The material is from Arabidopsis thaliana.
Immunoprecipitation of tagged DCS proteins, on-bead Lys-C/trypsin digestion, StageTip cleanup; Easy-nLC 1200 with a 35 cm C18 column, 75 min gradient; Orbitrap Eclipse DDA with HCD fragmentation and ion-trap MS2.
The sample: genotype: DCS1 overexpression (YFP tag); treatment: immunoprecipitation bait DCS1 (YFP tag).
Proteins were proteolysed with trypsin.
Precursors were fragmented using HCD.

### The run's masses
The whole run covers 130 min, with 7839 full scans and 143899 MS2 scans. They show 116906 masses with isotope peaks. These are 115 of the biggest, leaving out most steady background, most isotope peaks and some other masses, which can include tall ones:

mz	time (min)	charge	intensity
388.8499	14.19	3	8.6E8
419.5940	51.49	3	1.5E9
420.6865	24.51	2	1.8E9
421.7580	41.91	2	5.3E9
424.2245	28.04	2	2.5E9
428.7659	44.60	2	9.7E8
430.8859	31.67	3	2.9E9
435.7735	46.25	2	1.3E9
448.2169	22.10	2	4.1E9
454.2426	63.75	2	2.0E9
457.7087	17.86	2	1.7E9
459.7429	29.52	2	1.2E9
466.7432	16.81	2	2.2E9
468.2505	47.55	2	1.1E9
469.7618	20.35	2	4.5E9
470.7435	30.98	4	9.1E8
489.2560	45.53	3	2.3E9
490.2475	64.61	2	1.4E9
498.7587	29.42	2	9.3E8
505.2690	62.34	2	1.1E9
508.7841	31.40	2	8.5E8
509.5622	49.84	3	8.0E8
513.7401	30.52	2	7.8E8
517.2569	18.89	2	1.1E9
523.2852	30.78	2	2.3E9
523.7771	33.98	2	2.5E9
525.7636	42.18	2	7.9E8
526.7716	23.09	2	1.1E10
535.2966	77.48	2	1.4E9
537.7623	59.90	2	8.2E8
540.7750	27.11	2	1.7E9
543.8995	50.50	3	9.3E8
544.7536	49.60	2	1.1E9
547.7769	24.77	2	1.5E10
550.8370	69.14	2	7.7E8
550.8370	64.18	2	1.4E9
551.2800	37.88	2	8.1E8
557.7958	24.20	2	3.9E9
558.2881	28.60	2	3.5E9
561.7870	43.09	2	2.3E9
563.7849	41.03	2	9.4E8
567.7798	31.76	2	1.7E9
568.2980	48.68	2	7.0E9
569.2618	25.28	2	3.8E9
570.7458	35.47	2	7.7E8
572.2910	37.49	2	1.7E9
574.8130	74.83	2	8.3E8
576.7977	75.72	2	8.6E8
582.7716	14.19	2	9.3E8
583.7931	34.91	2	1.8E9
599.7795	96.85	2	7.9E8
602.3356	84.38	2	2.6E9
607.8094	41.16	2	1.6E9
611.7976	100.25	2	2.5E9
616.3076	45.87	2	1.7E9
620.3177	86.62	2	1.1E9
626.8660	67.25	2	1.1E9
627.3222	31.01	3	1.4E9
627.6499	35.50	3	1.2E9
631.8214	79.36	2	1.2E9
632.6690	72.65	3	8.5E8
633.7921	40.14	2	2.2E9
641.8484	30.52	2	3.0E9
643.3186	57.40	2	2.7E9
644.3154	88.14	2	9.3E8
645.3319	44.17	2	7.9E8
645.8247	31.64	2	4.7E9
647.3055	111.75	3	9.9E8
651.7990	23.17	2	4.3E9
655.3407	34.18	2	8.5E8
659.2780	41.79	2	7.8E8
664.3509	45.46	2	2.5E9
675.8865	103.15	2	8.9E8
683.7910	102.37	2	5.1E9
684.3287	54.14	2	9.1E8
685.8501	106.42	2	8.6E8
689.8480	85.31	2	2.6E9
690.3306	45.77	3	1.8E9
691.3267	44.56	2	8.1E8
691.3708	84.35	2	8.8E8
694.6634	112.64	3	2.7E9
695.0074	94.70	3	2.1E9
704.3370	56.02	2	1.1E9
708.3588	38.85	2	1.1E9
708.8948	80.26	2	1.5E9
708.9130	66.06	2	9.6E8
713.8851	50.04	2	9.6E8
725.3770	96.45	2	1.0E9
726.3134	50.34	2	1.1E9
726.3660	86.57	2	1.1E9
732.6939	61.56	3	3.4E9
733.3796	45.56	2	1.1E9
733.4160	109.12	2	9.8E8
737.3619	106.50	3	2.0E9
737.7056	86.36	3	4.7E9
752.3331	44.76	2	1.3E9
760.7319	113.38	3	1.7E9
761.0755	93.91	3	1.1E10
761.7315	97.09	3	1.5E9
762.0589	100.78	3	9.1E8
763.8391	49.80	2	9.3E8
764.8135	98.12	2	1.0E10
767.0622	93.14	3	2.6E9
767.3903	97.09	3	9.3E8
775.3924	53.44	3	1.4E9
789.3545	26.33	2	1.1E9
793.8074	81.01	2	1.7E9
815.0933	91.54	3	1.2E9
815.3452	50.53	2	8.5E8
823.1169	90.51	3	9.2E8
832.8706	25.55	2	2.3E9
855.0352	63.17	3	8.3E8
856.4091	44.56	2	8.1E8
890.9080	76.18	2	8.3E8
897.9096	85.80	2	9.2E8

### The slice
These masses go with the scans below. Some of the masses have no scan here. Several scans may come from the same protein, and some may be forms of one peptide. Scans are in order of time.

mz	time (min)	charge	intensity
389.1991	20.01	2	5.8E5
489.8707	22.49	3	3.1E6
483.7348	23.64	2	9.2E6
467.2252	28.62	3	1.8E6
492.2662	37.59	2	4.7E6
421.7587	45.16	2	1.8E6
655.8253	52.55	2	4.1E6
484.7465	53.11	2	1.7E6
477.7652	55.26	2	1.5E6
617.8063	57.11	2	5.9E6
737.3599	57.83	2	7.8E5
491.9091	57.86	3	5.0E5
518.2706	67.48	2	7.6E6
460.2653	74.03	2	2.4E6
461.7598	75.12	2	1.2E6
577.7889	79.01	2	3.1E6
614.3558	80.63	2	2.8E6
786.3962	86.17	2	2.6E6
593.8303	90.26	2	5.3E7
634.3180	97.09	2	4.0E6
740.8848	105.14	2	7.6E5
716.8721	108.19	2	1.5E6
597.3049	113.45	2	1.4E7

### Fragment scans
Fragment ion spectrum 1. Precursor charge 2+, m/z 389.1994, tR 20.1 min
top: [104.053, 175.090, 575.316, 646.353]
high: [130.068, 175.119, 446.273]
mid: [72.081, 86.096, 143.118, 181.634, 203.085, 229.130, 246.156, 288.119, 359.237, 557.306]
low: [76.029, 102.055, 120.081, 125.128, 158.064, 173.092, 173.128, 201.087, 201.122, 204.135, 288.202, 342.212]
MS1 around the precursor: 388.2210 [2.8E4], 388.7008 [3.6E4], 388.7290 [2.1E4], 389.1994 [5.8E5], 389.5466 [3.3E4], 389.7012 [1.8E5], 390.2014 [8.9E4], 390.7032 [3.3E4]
Assigned peaks:
- 104.053: M immonium
- 646.353: y6
- 575.316: y5
- 175.090: a2
- 446.273: y4
- 175.119: y1
- 203.085: b2
- 86.096: L/I immonium
- 229.130: y2-NH3
- 557.306: y5-H2O
- 246.156: y2
- 359.237: y3
- 288.119: internal AES
- 201.122: internal SI
- 173.128: internal SI-CO
- 201.087: internal AE
- 102.055: E immonium
- 173.092: internal AE-CO
- 342.212: y3-NH3
Best hit: MAESIAR
Probability: 0.85
Alternatives: MAESAIR (0.15)

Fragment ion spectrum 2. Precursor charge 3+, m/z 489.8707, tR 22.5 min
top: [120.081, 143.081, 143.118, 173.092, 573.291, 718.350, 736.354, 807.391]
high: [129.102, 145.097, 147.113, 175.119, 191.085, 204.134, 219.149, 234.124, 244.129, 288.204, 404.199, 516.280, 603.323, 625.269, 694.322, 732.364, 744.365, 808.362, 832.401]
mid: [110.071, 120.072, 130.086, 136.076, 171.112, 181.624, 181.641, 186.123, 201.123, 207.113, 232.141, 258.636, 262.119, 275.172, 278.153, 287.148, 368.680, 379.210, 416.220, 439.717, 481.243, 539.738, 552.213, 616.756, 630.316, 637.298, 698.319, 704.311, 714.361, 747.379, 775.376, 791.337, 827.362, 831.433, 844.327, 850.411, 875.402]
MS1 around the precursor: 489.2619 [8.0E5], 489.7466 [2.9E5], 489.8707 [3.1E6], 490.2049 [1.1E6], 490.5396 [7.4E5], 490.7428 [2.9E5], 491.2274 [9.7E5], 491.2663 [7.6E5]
Assigned peaks:
- 204.134: y2
- 129.102: y1-H2O
- 191.085: a2
- 625.269: y11^2
- 147.113: y1
- 130.086: y1-NH3
- 136.076: Y immonium
- 616.756: y11-NH3^2
- 827.362: y7
- 275.172: y3
- 110.071: H immonium
- 186.123: y2-H2O
- 539.738: y9^2
- 698.319: y6
Best hit: SMGNNHEYEMAGK
Probability: 0.90
Alternatives: nothing close

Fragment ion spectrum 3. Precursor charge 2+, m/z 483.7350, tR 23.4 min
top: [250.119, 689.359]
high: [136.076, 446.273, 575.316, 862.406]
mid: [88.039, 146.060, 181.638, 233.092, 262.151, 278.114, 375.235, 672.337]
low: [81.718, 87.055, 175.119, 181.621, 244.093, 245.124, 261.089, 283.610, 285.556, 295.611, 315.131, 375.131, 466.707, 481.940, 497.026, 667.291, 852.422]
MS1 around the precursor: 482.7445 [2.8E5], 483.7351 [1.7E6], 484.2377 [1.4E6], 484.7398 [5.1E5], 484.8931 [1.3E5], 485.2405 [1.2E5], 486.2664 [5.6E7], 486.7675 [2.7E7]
Assigned peaks:
- 689.359: y6
- 250.119: a2
- 136.076: Y immonium
- 575.316: y5
- 446.273: y4
- 262.151: y2
- 278.114: b2
- 375.235: y3
- 672.337: y6-NH3
- 261.089: b2-NH3
- 175.119: y1
- 315.131: internal NEA
- 244.093: internal NE
- 245.124: y2-NH3
- 375.131: b3-NH3
- 852.422: y7
- 87.055: a1
Best hit: NYNEALSR
Probability: 0.99
Alternatives: nothing close

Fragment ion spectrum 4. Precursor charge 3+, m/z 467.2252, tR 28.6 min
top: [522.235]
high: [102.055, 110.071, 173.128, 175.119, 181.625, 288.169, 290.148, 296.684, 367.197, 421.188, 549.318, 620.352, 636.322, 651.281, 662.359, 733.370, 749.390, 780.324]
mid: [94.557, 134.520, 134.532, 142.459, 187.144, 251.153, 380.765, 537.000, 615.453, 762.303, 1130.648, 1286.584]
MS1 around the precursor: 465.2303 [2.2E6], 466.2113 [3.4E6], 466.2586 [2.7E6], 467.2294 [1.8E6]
Assigned peaks:
- 522.235: y4
- 175.119: y1
- 421.188: y3
- 651.281: y5
- 749.390: b7
- 110.071: H immonium
- 549.318: b5
- 780.324: y6
- 102.055: E immonium
- 290.148: y2
- 620.352: b6
- 762.303: y6-H2O
- 1286.584: y11
- 251.153: internal LH
Best hit: ILHNAAEETMDR
Probability: 0.99
Alternatives: nothing close

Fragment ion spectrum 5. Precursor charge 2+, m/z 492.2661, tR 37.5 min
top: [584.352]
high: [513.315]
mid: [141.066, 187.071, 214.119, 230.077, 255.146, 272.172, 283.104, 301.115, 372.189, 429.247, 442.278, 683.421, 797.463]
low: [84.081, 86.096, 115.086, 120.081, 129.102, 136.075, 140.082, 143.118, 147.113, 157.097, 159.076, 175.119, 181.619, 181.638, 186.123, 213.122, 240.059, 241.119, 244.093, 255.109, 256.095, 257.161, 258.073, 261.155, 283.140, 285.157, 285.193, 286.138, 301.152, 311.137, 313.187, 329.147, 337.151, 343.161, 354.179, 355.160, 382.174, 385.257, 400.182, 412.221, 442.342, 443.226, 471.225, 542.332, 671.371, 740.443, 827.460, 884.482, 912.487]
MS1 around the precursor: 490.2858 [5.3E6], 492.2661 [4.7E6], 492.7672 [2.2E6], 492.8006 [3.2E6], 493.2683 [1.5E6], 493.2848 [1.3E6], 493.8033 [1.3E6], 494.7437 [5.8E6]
Assigned peaks:
- 584.352: y6
- 513.315: y5
- 442.278: y4
- 797.463: y9
- 255.146: y2-NH3
- 301.115: b4
- 283.104: b4-H2O
- 683.421: y7
- 272.172: y2
- 187.071: b2
- 214.119: internal GGV
- 372.189: a5
- 230.077: internal DGG
- 129.102: internal GV-CO
- 740.443: y8
- 159.076: a2
- 329.147: internal DGGV
- 86.096: L/I immonium
- 157.097: internal GV
- 285.157: internal GGVA
- 175.119: y1
- 244.093: b3
- 400.182: b5
- 382.174: b5-H2O
- 313.187: internal AAGL
- 385.257: y3
- 471.225: b6
- 257.161: y5^2
- 912.487: y10
- 443.226: a6
Best hit: ADGGVAAGLPR
Probability: 0.99
Alternatives: nothing close

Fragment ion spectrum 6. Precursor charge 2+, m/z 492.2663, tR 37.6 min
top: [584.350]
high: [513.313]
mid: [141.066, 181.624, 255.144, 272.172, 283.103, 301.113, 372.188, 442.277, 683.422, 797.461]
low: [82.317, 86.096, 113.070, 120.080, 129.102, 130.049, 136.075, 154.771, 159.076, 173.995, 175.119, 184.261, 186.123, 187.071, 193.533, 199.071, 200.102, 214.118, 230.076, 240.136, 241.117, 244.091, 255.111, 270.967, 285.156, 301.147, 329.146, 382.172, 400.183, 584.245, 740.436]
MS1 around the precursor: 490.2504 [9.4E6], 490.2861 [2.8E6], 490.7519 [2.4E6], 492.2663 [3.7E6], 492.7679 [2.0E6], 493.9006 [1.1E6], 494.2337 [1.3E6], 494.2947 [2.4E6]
Same precursor as scan 5 and at about the same time. The peaks in common include that scan's y1, y2, y4, y5, y6, y7, y8 and y9.
Assigned peaks:
- 584.350: y6
- 513.313: y5
- 442.277: y4
- 797.461: y9
- 255.144: y2-NH3
- 683.422: y7
- 301.113: b4
- 272.172: y2
- 283.103: b4-H2O
- 372.188: a5
- 230.076: internal DGG
- 214.118: internal GGV
- 187.071: b2
- 159.076: a2
- 86.096: L/I immonium
- 740.436: y8
- 329.146: internal DGGV
- 400.183: b5
- 175.119: y1
- 382.172: b5-H2O
- 200.102: internal AAG
- 285.156: internal GGVA
- 244.091: b3
Best hit: ADGGVAAGLPR
Probability: 0.99
Alternatives: nothing close

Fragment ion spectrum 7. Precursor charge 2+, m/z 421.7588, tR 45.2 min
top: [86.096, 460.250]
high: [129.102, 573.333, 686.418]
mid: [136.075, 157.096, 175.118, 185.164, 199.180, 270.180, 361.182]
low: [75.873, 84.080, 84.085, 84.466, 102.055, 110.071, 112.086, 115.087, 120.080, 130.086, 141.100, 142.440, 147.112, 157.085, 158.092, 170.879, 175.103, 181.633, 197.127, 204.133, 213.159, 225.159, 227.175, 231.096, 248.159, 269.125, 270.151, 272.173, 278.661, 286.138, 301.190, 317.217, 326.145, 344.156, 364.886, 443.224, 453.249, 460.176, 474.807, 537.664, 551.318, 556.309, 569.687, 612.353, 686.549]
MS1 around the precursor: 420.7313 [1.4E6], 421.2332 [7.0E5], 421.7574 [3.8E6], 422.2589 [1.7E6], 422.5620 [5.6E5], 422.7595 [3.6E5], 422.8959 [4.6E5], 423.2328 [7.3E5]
Assigned peaks:
- 86.096: L/I immonium
- 460.250: y4
- 129.102: a2
- 573.333: y5
- 686.418: y6
- 199.180: internal LI-CO
- 361.182: y3
- 175.118: y1
- 270.180: b3
- 157.096: b2
- 185.164: internal VL-CO
- 443.224: y4-NH3
- 227.175: internal LI
- 344.156: y3-NH3
- 158.092: y1-NH3
- 556.309: y5-NH3
- 213.159: internal VL
- 112.086: R-NH3 immonium
- 278.661: y5-NH3^2
- 286.138: internal VGE
- 102.055: E immonium
Best hit: GVLIVGER
Probability: 0.85
Alternatives: nothing close

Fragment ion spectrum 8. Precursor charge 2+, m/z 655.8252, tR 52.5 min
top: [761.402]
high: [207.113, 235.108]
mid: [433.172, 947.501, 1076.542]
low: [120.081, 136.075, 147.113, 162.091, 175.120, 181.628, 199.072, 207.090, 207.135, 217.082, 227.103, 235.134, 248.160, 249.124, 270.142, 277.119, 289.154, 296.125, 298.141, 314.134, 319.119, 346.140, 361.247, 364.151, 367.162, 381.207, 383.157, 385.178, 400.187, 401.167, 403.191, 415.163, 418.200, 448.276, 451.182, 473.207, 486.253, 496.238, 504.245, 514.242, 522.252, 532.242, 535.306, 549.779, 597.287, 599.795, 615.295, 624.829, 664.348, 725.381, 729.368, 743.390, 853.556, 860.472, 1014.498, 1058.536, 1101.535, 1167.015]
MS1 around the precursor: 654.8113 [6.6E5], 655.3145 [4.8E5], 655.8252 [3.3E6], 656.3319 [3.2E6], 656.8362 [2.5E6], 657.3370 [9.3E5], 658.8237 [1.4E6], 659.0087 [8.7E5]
Assigned peaks:
- 761.402: y7
- 207.113: a2
- 235.108: b2
- 433.172: b4-H2O
- 947.501: y9
- 1076.542: y10
- 364.151: b3
- 381.207: y7^2
- 860.472: y8
- 535.306: y5
- 120.081: F immonium
- 451.182: b4
- 346.140: b3-H2O
- 743.390: y7-H2O
- 199.072: internal ES-H2O
- 615.295: internal PESSIT
- 314.134: internal PES
- 401.167: internal PESS
- 532.242: b5-H2O
- 227.103: internal PE
- 664.348: y6
- 248.160: y2
- 277.119: internal FE
- 217.082: internal ES
- 448.276: y4
- 147.113: y1
- 361.247: y3
- 1058.536: y10-H2O
- 296.125: internal PES-H2O
- 249.124: internal FE-CO
Best hit: SFESVPESSITK
Probability: 0.99
Alternatives: nothing close

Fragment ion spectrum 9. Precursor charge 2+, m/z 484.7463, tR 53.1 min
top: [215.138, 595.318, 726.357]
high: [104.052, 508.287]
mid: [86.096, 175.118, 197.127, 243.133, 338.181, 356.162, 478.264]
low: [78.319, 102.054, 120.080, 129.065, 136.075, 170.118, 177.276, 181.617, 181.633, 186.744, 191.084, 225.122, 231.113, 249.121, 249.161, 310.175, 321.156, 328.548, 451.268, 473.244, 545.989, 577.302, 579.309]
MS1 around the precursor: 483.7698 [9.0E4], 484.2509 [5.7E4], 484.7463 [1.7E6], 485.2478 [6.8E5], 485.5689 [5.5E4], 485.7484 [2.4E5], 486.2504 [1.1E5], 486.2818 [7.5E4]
Assigned peaks:
- 595.318: y5
- 726.357: y6
- 215.138: a2
- 104.052: M immonium
- 508.287: y4
- 86.096: L/I immonium
- 338.181: y2
- 243.133: b2
- 175.118: y1
- 356.162: b3-H2O
- 321.156: y2-NH3
- 225.122: b2-H2O
- 451.268: y3
- 102.054: a1
- 136.075: Y immonium
- 577.302: y5-H2O
Best hit: EIMSGLYR
Probability: 0.99
Alternatives: nothing close

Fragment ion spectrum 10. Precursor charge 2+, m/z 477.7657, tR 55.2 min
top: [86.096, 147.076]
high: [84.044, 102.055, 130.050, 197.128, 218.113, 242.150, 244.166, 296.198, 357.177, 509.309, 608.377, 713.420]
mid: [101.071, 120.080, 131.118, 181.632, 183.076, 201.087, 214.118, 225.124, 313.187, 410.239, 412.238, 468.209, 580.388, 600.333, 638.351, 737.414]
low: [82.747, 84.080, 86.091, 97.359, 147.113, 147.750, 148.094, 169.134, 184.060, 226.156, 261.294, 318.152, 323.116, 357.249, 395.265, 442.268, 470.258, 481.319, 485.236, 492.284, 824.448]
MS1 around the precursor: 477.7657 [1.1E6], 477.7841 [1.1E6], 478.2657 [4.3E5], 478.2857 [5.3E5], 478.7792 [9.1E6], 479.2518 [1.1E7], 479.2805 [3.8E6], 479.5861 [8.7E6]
Assigned peaks:
- 147.076: y1
- 130.050: y1-NH3
- 509.309: b5
- 296.198: b3
- 84.044: E-H2O immonium
- 218.113: y2
- 608.377: b6
- 102.055: E immonium
- 197.128: b2
- 201.087: y2-NH3
- 410.239: internal PVVN
- 101.071: Q immonium
- 313.187: internal VVN
- 737.414: b7
- 638.351: internal PVVNVE
- 169.134: a2
- 395.265: b4
- 492.284: b5-NH3
Best hit: VPVVNVEAQ
Probability: 0.99
Alternatives: nothing close

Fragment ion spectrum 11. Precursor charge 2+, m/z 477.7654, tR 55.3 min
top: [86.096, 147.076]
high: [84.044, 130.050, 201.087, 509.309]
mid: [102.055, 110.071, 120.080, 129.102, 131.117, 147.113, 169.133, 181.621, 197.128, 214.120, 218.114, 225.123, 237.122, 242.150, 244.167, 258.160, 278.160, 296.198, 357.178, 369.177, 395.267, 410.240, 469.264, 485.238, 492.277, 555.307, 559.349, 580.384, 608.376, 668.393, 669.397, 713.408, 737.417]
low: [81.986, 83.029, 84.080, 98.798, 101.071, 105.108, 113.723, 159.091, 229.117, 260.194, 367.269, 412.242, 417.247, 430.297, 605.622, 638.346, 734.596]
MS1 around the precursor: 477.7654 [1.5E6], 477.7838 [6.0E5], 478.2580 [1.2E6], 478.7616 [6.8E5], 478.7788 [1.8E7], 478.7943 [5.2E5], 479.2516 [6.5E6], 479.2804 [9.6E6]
Same precursor as scan 10 and at about the same time. Recurring here: scan 10's b2, b3, b4, b5, b6, b7, y1 and y2.
Assigned peaks:
- 147.076: y1
- 130.050: y1-NH3
- 509.309: b5
- 201.087: y2-NH3
- 84.044: E-H2O immonium
- 102.055: E immonium
- 296.198: b3
- 218.114: y2
- 197.128: b2
- 608.376: b6
- 169.133: a2
- 410.240: internal PVVN
- 580.384: a6
- 395.267: b4
- 737.417: b7
- 492.277: b5-NH3
- 101.071: Q immonium
- 367.269: a4
Best hit: VPVVNVEAQ
Probability: 0.99
Alternatives: nothing close

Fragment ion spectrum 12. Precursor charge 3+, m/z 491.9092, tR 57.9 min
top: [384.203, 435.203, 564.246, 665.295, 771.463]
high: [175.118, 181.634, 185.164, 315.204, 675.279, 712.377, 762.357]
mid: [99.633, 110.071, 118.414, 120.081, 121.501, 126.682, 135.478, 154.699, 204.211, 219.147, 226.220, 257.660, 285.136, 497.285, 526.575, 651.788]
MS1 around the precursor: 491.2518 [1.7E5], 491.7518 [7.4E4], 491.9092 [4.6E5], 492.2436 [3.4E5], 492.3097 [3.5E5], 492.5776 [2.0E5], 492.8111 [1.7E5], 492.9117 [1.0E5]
Assigned peaks:
- 564.246: y4
- 435.203: y3
- 384.203: b3
- 665.295: y5
- 762.357: y6
- 712.377: b6
- 175.118: y1
- 110.071: H immonium
- 497.285: b4
- 285.136: internal FH
- 219.147: a2
- 120.081: F immonium
Best hit: VFHLQSPTEMER
Probability: 0.99
Alternatives: nothing close

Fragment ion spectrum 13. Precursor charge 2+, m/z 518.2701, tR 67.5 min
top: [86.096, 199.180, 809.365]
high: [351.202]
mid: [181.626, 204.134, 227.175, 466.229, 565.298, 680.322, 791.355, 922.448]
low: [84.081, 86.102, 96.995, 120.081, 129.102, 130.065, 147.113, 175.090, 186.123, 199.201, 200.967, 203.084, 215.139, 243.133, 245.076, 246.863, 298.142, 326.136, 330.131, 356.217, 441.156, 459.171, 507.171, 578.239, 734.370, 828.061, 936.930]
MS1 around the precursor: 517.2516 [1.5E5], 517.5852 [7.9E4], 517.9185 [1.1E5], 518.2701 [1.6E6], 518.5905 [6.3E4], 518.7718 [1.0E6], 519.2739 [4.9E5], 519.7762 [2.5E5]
Assigned peaks:
- 86.096: L/I immonium
- 199.180: a2
- 809.365: y7
- 351.202: y3
- 680.322: y6
- 922.448: y8
- 227.175: b2
- 466.229: y4
- 791.355: y7-H2O
- 204.134: y2
- 565.298: y5
- 459.171: internal EDVD
- 215.139: internal LE-CO
- 129.102: y1-H2O
- 120.081: F immonium
- 147.113: y1
- 186.123: y2-H2O
- 330.131: internal DVD
- 356.217: b3
- 245.076: internal ED
- 243.133: internal LE
- 84.081: K-NH3 immonium
Best hit: LLEDVDFGK
Probability: 0.99
Alternatives: nothing close

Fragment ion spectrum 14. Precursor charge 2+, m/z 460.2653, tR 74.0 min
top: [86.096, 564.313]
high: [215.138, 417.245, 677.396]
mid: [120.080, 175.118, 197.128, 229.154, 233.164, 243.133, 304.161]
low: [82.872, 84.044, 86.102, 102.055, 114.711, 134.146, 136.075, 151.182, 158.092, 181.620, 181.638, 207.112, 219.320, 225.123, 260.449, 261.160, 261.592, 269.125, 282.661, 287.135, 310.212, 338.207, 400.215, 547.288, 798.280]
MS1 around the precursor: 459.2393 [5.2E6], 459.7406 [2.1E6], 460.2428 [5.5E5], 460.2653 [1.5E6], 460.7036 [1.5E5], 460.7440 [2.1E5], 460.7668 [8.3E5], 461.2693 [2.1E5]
Assigned peaks:
- 564.313: y4
- 86.096: L/I immonium
- 215.138: a2
- 677.396: y5
- 417.245: y3
- 120.080: F immonium
- 175.118: y1
- 243.133: b2
- 233.164: internal IF-CO
- 304.161: y2
- 225.123: b2-H2O
- 261.160: internal IF
- 287.135: y2-NH3
- 338.207: b3-H2O
- 102.055: a1
- 84.044: E-H2O immonium
- 158.092: y1-NH3
- 547.288: y4-NH3
- 400.215: y3-NH3
- 282.661: y4^2
Best hit: ELIFIER
Probability: 0.90
Alternatives: nothing close

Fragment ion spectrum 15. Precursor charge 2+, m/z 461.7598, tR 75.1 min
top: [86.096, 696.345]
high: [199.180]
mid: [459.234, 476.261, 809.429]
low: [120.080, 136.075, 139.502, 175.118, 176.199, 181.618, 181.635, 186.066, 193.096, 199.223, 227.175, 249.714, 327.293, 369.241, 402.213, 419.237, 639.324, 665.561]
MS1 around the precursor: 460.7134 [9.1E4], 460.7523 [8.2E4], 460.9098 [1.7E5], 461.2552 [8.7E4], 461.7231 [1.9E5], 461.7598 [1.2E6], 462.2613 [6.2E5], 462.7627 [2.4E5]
Assigned peaks:
- 696.345: y6
- 86.096: L/I immonium
- 199.180: a2
- 476.261: y4
- 809.429: y7
- 459.234: y4-NH3
- 227.175: b2
- 639.324: y5
- 175.118: y1
- 136.075: Y immonium
- 120.080: F immonium
- 419.237: y3
- 402.213: y3-NH3
Best hit: LLGYGPFR
Probability: 0.99
Alternatives: nothing close

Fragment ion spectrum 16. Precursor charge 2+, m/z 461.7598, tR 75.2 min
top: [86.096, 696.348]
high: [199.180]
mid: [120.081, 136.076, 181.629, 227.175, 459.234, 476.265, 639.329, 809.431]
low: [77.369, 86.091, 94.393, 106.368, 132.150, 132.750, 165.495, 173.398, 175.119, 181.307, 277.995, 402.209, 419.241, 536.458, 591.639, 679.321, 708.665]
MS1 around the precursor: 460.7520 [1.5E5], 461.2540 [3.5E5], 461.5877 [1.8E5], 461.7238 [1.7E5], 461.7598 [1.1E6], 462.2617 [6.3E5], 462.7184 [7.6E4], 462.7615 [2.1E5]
The same precursor as scan 15 and at about the same time. Recurring here: scan 15's b2, y1, y3, y4, y5, y6 and y7.
Assigned peaks:
- 696.348: y6
- 86.096: L/I immonium
- 199.180: a2
- 809.431: y7
- 476.265: y4
- 120.081: F immonium
- 136.076: Y immonium
- 459.234: y4-NH3
- 227.175: b2
- 639.329: y5
- 175.119: y1
- 679.321: y6-NH3
- 402.209: y3-NH3
- 419.241: y3
Best hit: LLGYGPFR
Probability: 0.99
Alternatives: nothing close

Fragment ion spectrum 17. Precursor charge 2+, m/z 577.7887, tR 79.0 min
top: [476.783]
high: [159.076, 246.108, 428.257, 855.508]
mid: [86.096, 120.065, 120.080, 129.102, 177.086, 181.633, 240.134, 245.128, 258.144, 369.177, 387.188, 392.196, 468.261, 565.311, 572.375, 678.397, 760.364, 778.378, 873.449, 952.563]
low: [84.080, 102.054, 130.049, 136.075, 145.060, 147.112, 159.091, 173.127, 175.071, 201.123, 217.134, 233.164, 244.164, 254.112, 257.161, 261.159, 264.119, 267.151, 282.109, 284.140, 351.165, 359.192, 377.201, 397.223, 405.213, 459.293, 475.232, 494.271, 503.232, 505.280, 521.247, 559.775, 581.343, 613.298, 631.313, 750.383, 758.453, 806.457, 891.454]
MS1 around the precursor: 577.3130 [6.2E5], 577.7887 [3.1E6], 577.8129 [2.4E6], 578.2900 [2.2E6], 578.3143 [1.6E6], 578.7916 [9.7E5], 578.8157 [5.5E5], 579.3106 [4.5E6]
Assigned peaks:
- 246.108: y3-H2O
- 159.076: y2-H2O
- 120.080: F immonium
- 240.134: b2-H2O
- 392.196: internal PFF
- 177.086: y2
- 120.065: y1
- 760.364: b6-H2O
- 387.188: b3
- 86.096: L/I immonium
- 245.128: internal PF
- 258.144: b2
- 369.177: b3-H2O
- 873.449: b7-H2O
- 778.378: b6
- 613.298: b5-H2O
- 233.164: internal FL-CO
- 505.280: internal PFFL
- 359.192: a3
- 264.119: y3
- 750.383: y7-H2O
- 145.060: internal SG
- 891.454: b7
- 201.123: internal LS
- 84.080: K-NH3 immonium
- 102.054: a1
- 631.313: b5
- 261.159: internal FL
- 405.213: internal FLSG
- 377.201: y4
- 217.134: internal PF-CO
- 173.127: internal LS-CO
Best hit: EKEPFFLSGT
Probability: 0.99
Alternatives: nothing close

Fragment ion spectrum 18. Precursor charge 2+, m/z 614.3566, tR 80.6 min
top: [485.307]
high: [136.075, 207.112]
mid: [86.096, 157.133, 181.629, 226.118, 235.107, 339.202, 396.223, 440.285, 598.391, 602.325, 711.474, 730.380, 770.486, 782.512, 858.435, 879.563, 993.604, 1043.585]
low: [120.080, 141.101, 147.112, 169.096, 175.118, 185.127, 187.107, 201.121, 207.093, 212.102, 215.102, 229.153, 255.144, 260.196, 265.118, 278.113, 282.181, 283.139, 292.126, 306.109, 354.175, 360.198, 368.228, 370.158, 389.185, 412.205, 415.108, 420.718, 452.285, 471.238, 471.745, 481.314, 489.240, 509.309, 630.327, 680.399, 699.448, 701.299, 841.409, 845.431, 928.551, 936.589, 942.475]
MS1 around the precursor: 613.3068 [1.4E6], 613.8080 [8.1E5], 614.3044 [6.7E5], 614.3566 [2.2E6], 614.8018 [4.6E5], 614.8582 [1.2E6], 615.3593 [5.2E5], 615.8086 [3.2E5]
Assigned peaks:
- 485.307: y4
- 207.112: a2
- 136.075: Y immonium
- 993.604: y10
- 440.285: y8^2
- 598.391: y5
- 86.096: L/I immonium
- 711.474: y6
- 226.118: internal PQ
- 879.563: y8
- 339.202: internal IPQ
- 235.107: b2
- 602.325: a7
- 782.512: y7
- 157.133: internal AL-CO
- 169.096: internal PA
- 147.112: y1
- 260.196: y2
- 282.181: internal PAL
- 283.139: internal GGPA
- 936.589: y9
- 212.102: internal GGP
- 452.285: internal LIPQ
- 278.113: internal YGG
- 185.127: internal AL
- 141.101: internal PA-CO
- 630.327: b7
- 292.126: b3
Best hit: AYGGPALIPQIK
Probability: 0.99
Alternatives: nothing close

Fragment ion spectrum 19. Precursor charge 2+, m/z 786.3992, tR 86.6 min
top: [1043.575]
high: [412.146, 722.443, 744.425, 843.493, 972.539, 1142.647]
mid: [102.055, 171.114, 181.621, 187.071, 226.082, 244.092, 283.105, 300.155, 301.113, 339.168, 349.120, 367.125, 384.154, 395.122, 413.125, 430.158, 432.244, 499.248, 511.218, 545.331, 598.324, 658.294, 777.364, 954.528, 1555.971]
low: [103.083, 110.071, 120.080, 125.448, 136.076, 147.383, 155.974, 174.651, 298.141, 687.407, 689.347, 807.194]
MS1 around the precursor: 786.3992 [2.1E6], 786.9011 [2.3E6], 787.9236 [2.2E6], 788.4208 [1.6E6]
Assigned peaks:
- 1043.575: y11
- 744.425: y8
- 972.539: y10
- 1142.647: y12
- 412.146: b4-H2O
- 843.493: y9
- 283.105: b3-H2O
- 187.071: internal GE
- 226.082: b2-H2O
- 432.244: y4
- 430.158: b4
- 301.113: b3
- 300.155: internal EVA
- 545.331: y5
- 511.218: b5-H2O
- 171.114: internal VA
- 413.125: b4-NH3
- 102.055: a1
- 244.092: b2
- 954.528: y10-H2O
- 687.407: y7
Best hit: ENGEVAEVGAALDAVK
Probability: 0.99
Alternatives: nothing close

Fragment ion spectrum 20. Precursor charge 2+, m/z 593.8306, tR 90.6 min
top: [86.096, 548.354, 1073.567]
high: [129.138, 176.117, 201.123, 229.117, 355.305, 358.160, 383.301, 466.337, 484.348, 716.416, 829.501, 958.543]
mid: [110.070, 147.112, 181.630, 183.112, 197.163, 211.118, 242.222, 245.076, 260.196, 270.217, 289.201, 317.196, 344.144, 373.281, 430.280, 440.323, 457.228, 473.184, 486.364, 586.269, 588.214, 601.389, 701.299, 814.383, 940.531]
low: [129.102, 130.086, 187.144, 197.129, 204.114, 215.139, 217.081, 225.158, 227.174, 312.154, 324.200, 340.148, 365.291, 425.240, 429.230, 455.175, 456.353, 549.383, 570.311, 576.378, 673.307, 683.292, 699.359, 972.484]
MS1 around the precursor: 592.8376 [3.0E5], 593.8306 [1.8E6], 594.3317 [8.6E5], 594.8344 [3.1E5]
Assigned peaks:
- 86.096: L/I immonium
- 1073.567: y9
- 229.117: b2
- 716.416: y6
- 201.123: a2
- 958.543: y8
- 358.160: b3
- 829.501: y7
- 373.281: y3
- 701.299: b6
- 344.144: internal IDD
- 260.196: y2
- 457.228: internal IDDI
- 245.076: internal DE
- 586.269: b5
- 147.112: y1
- 601.389: y5
- 486.364: y4
- 940.531: y8-H2O
- 473.184: internal DEID
- 814.383: b7
- 129.102: y1-H2O
- 673.307: a6
- 130.086: y1-NH3
- 217.081: internal DE-CO
- 340.148: b3-H2O
- 227.174: internal II
- 683.292: b6-H2O
Best hit: IDEIDDIILK
Probability: 0.99
Alternatives: nothing close

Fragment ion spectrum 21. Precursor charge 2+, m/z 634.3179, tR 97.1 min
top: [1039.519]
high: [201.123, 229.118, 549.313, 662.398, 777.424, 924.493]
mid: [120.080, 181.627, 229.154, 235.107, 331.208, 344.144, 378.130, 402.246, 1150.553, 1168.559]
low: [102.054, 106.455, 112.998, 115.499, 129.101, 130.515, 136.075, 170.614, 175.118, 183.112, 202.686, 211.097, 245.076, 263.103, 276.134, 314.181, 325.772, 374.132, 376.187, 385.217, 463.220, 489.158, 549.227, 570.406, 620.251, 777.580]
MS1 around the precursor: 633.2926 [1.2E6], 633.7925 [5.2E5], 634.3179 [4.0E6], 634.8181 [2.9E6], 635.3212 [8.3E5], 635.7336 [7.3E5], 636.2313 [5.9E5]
Assigned peaks:
- 1039.519: y9
- 201.123: a2
- 777.424: y7
- 662.398: y6
- 549.313: y5
- 924.493: y8
- 229.118: b2
- 344.144: b3
- 1168.559: y10
- 402.246: y4
- 120.080: F immonium
- 378.130: internal DFD
- 331.208: y3
- 235.107: internal DF-CO
- 1150.553: y10-H2O
- 175.118: y1
- 263.103: internal DF
- 102.054: E immonium
- 245.076: internal ED
- 376.187: internal FDL
- 314.181: y3-NH3
- 385.217: y4-NH3
- 276.134: internal FAG
Best hit: VEDFDLFAGVR
Probability: 0.99
Alternatives: nothing close

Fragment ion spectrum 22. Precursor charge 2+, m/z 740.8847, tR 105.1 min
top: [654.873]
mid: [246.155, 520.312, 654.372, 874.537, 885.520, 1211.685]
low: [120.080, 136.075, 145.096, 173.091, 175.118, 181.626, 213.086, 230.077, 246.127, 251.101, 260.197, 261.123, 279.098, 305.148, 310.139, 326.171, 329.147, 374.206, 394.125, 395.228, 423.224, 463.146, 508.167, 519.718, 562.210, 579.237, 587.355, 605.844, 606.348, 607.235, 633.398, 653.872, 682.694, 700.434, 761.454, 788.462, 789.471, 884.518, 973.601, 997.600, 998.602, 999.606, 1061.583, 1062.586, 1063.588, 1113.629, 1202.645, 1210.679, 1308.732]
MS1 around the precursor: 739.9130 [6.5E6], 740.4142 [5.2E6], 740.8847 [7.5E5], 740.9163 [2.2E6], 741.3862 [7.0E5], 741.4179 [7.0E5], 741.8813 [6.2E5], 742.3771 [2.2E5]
Assigned peaks:
- 520.312: y4
- 874.537: y8
- 761.454: y7
- 251.101: a2
- 607.235: b5
- 508.167: b4
- 394.125: b3
- 279.098: b2
- 260.197: y2
- 973.601: y9
- 633.398: y5
- 136.075: Y immonium
- 579.237: a5
Best hit: DYDNVIGALPYLK
Probability: 0.99
Alternatives: nothing close

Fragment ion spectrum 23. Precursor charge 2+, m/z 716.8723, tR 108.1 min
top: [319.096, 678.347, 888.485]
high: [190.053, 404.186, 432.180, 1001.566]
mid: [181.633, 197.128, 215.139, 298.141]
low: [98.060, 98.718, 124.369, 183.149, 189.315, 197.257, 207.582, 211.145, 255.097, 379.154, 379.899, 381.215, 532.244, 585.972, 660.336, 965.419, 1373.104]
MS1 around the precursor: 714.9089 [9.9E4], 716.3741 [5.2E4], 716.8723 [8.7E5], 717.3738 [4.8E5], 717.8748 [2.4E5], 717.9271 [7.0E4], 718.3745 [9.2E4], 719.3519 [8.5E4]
Assigned peaks:
- 888.485: y8
- 678.347: y6
- 319.096: b2
- 190.053: b1
- 432.180: b3
- 1001.566: y9
- 404.186: a3
- 298.141: internal PAE
- 211.145: internal LP
- 255.097: b2-CH4SO
- 381.215: y3
- 532.244: internal PAESF
- 660.336: y6-H2O
- 183.149: internal LP-CO
Best hit: [Acetyl]-M[Oxidation]EILPIPAESFK
Probability: 0.99
Alternatives: nothing close

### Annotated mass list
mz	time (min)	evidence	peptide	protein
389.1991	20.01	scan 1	MAESIAR	PROC1
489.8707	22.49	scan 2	SMGNNHEYEMAGK	FTSHI5
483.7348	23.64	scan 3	NYNEALSR	FTSHI5
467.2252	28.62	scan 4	ILHNAAEETMDR	FTSHI5
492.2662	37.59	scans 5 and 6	ADGGVAAGLPR	PROC1
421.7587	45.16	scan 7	GVLIVGER	FTSHI5
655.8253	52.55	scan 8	SFESVPESSITK	FTSHI5
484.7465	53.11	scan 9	EIMSGLYR	FTSHI5
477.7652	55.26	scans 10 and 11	VPVVNVEAQ	FTSHI5
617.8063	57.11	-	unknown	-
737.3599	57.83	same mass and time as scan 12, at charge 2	VFHLQSPTEMER	FTSHI5
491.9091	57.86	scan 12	VFHLQSPTEMER	FTSHI5
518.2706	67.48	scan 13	LLEDVDFGK	FTSHI5
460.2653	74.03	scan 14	ELIFIER	FTSHI5
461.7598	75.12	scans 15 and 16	LLGYGPFR	FTSHI5
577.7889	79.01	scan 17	EKEPFFLSGT	FTSHI5
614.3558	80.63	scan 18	AYGGPALIPQIK	PYRD
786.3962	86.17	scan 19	ENGEVAEVGAALDAVK	FTSHI5
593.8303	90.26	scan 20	IDEIDDIILK	FTSHI5
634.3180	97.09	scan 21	VEDFDLFAGVR	FTSHI5
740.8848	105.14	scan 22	DYDNVIGALPYLK	RPL35
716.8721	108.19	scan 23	[Acetyl]-M[Oxidation]EILPIPAESFK	PROC1
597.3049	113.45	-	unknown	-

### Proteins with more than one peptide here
- Scans 1, 5, 6 and 23: 3 peptides of Pyrroline-5-carboxylate reductase (PROC1, P54904). These scans cover residues 1-12, 21-27 and 194-204 of its 276 residues.
- Scans 2, 3, 4, 7, 8, 9, 10, 11, 12, 13, 14, 15, 16, 17, 19, 20 and 21: 15 peptides of Probable inactive ATP-dependent zinc metalloprotease FTSHI 5, chloroplastic (FTSHI5, F4J3N2). These scans cover residues 191-206, 215-222, 285-294, 306-312, 329-340, 474-482, 726-733, 819-826, 843-851, 883-893, 949-960, 963-974, 1220-1232 and 1285-1302 of its 1320 residues.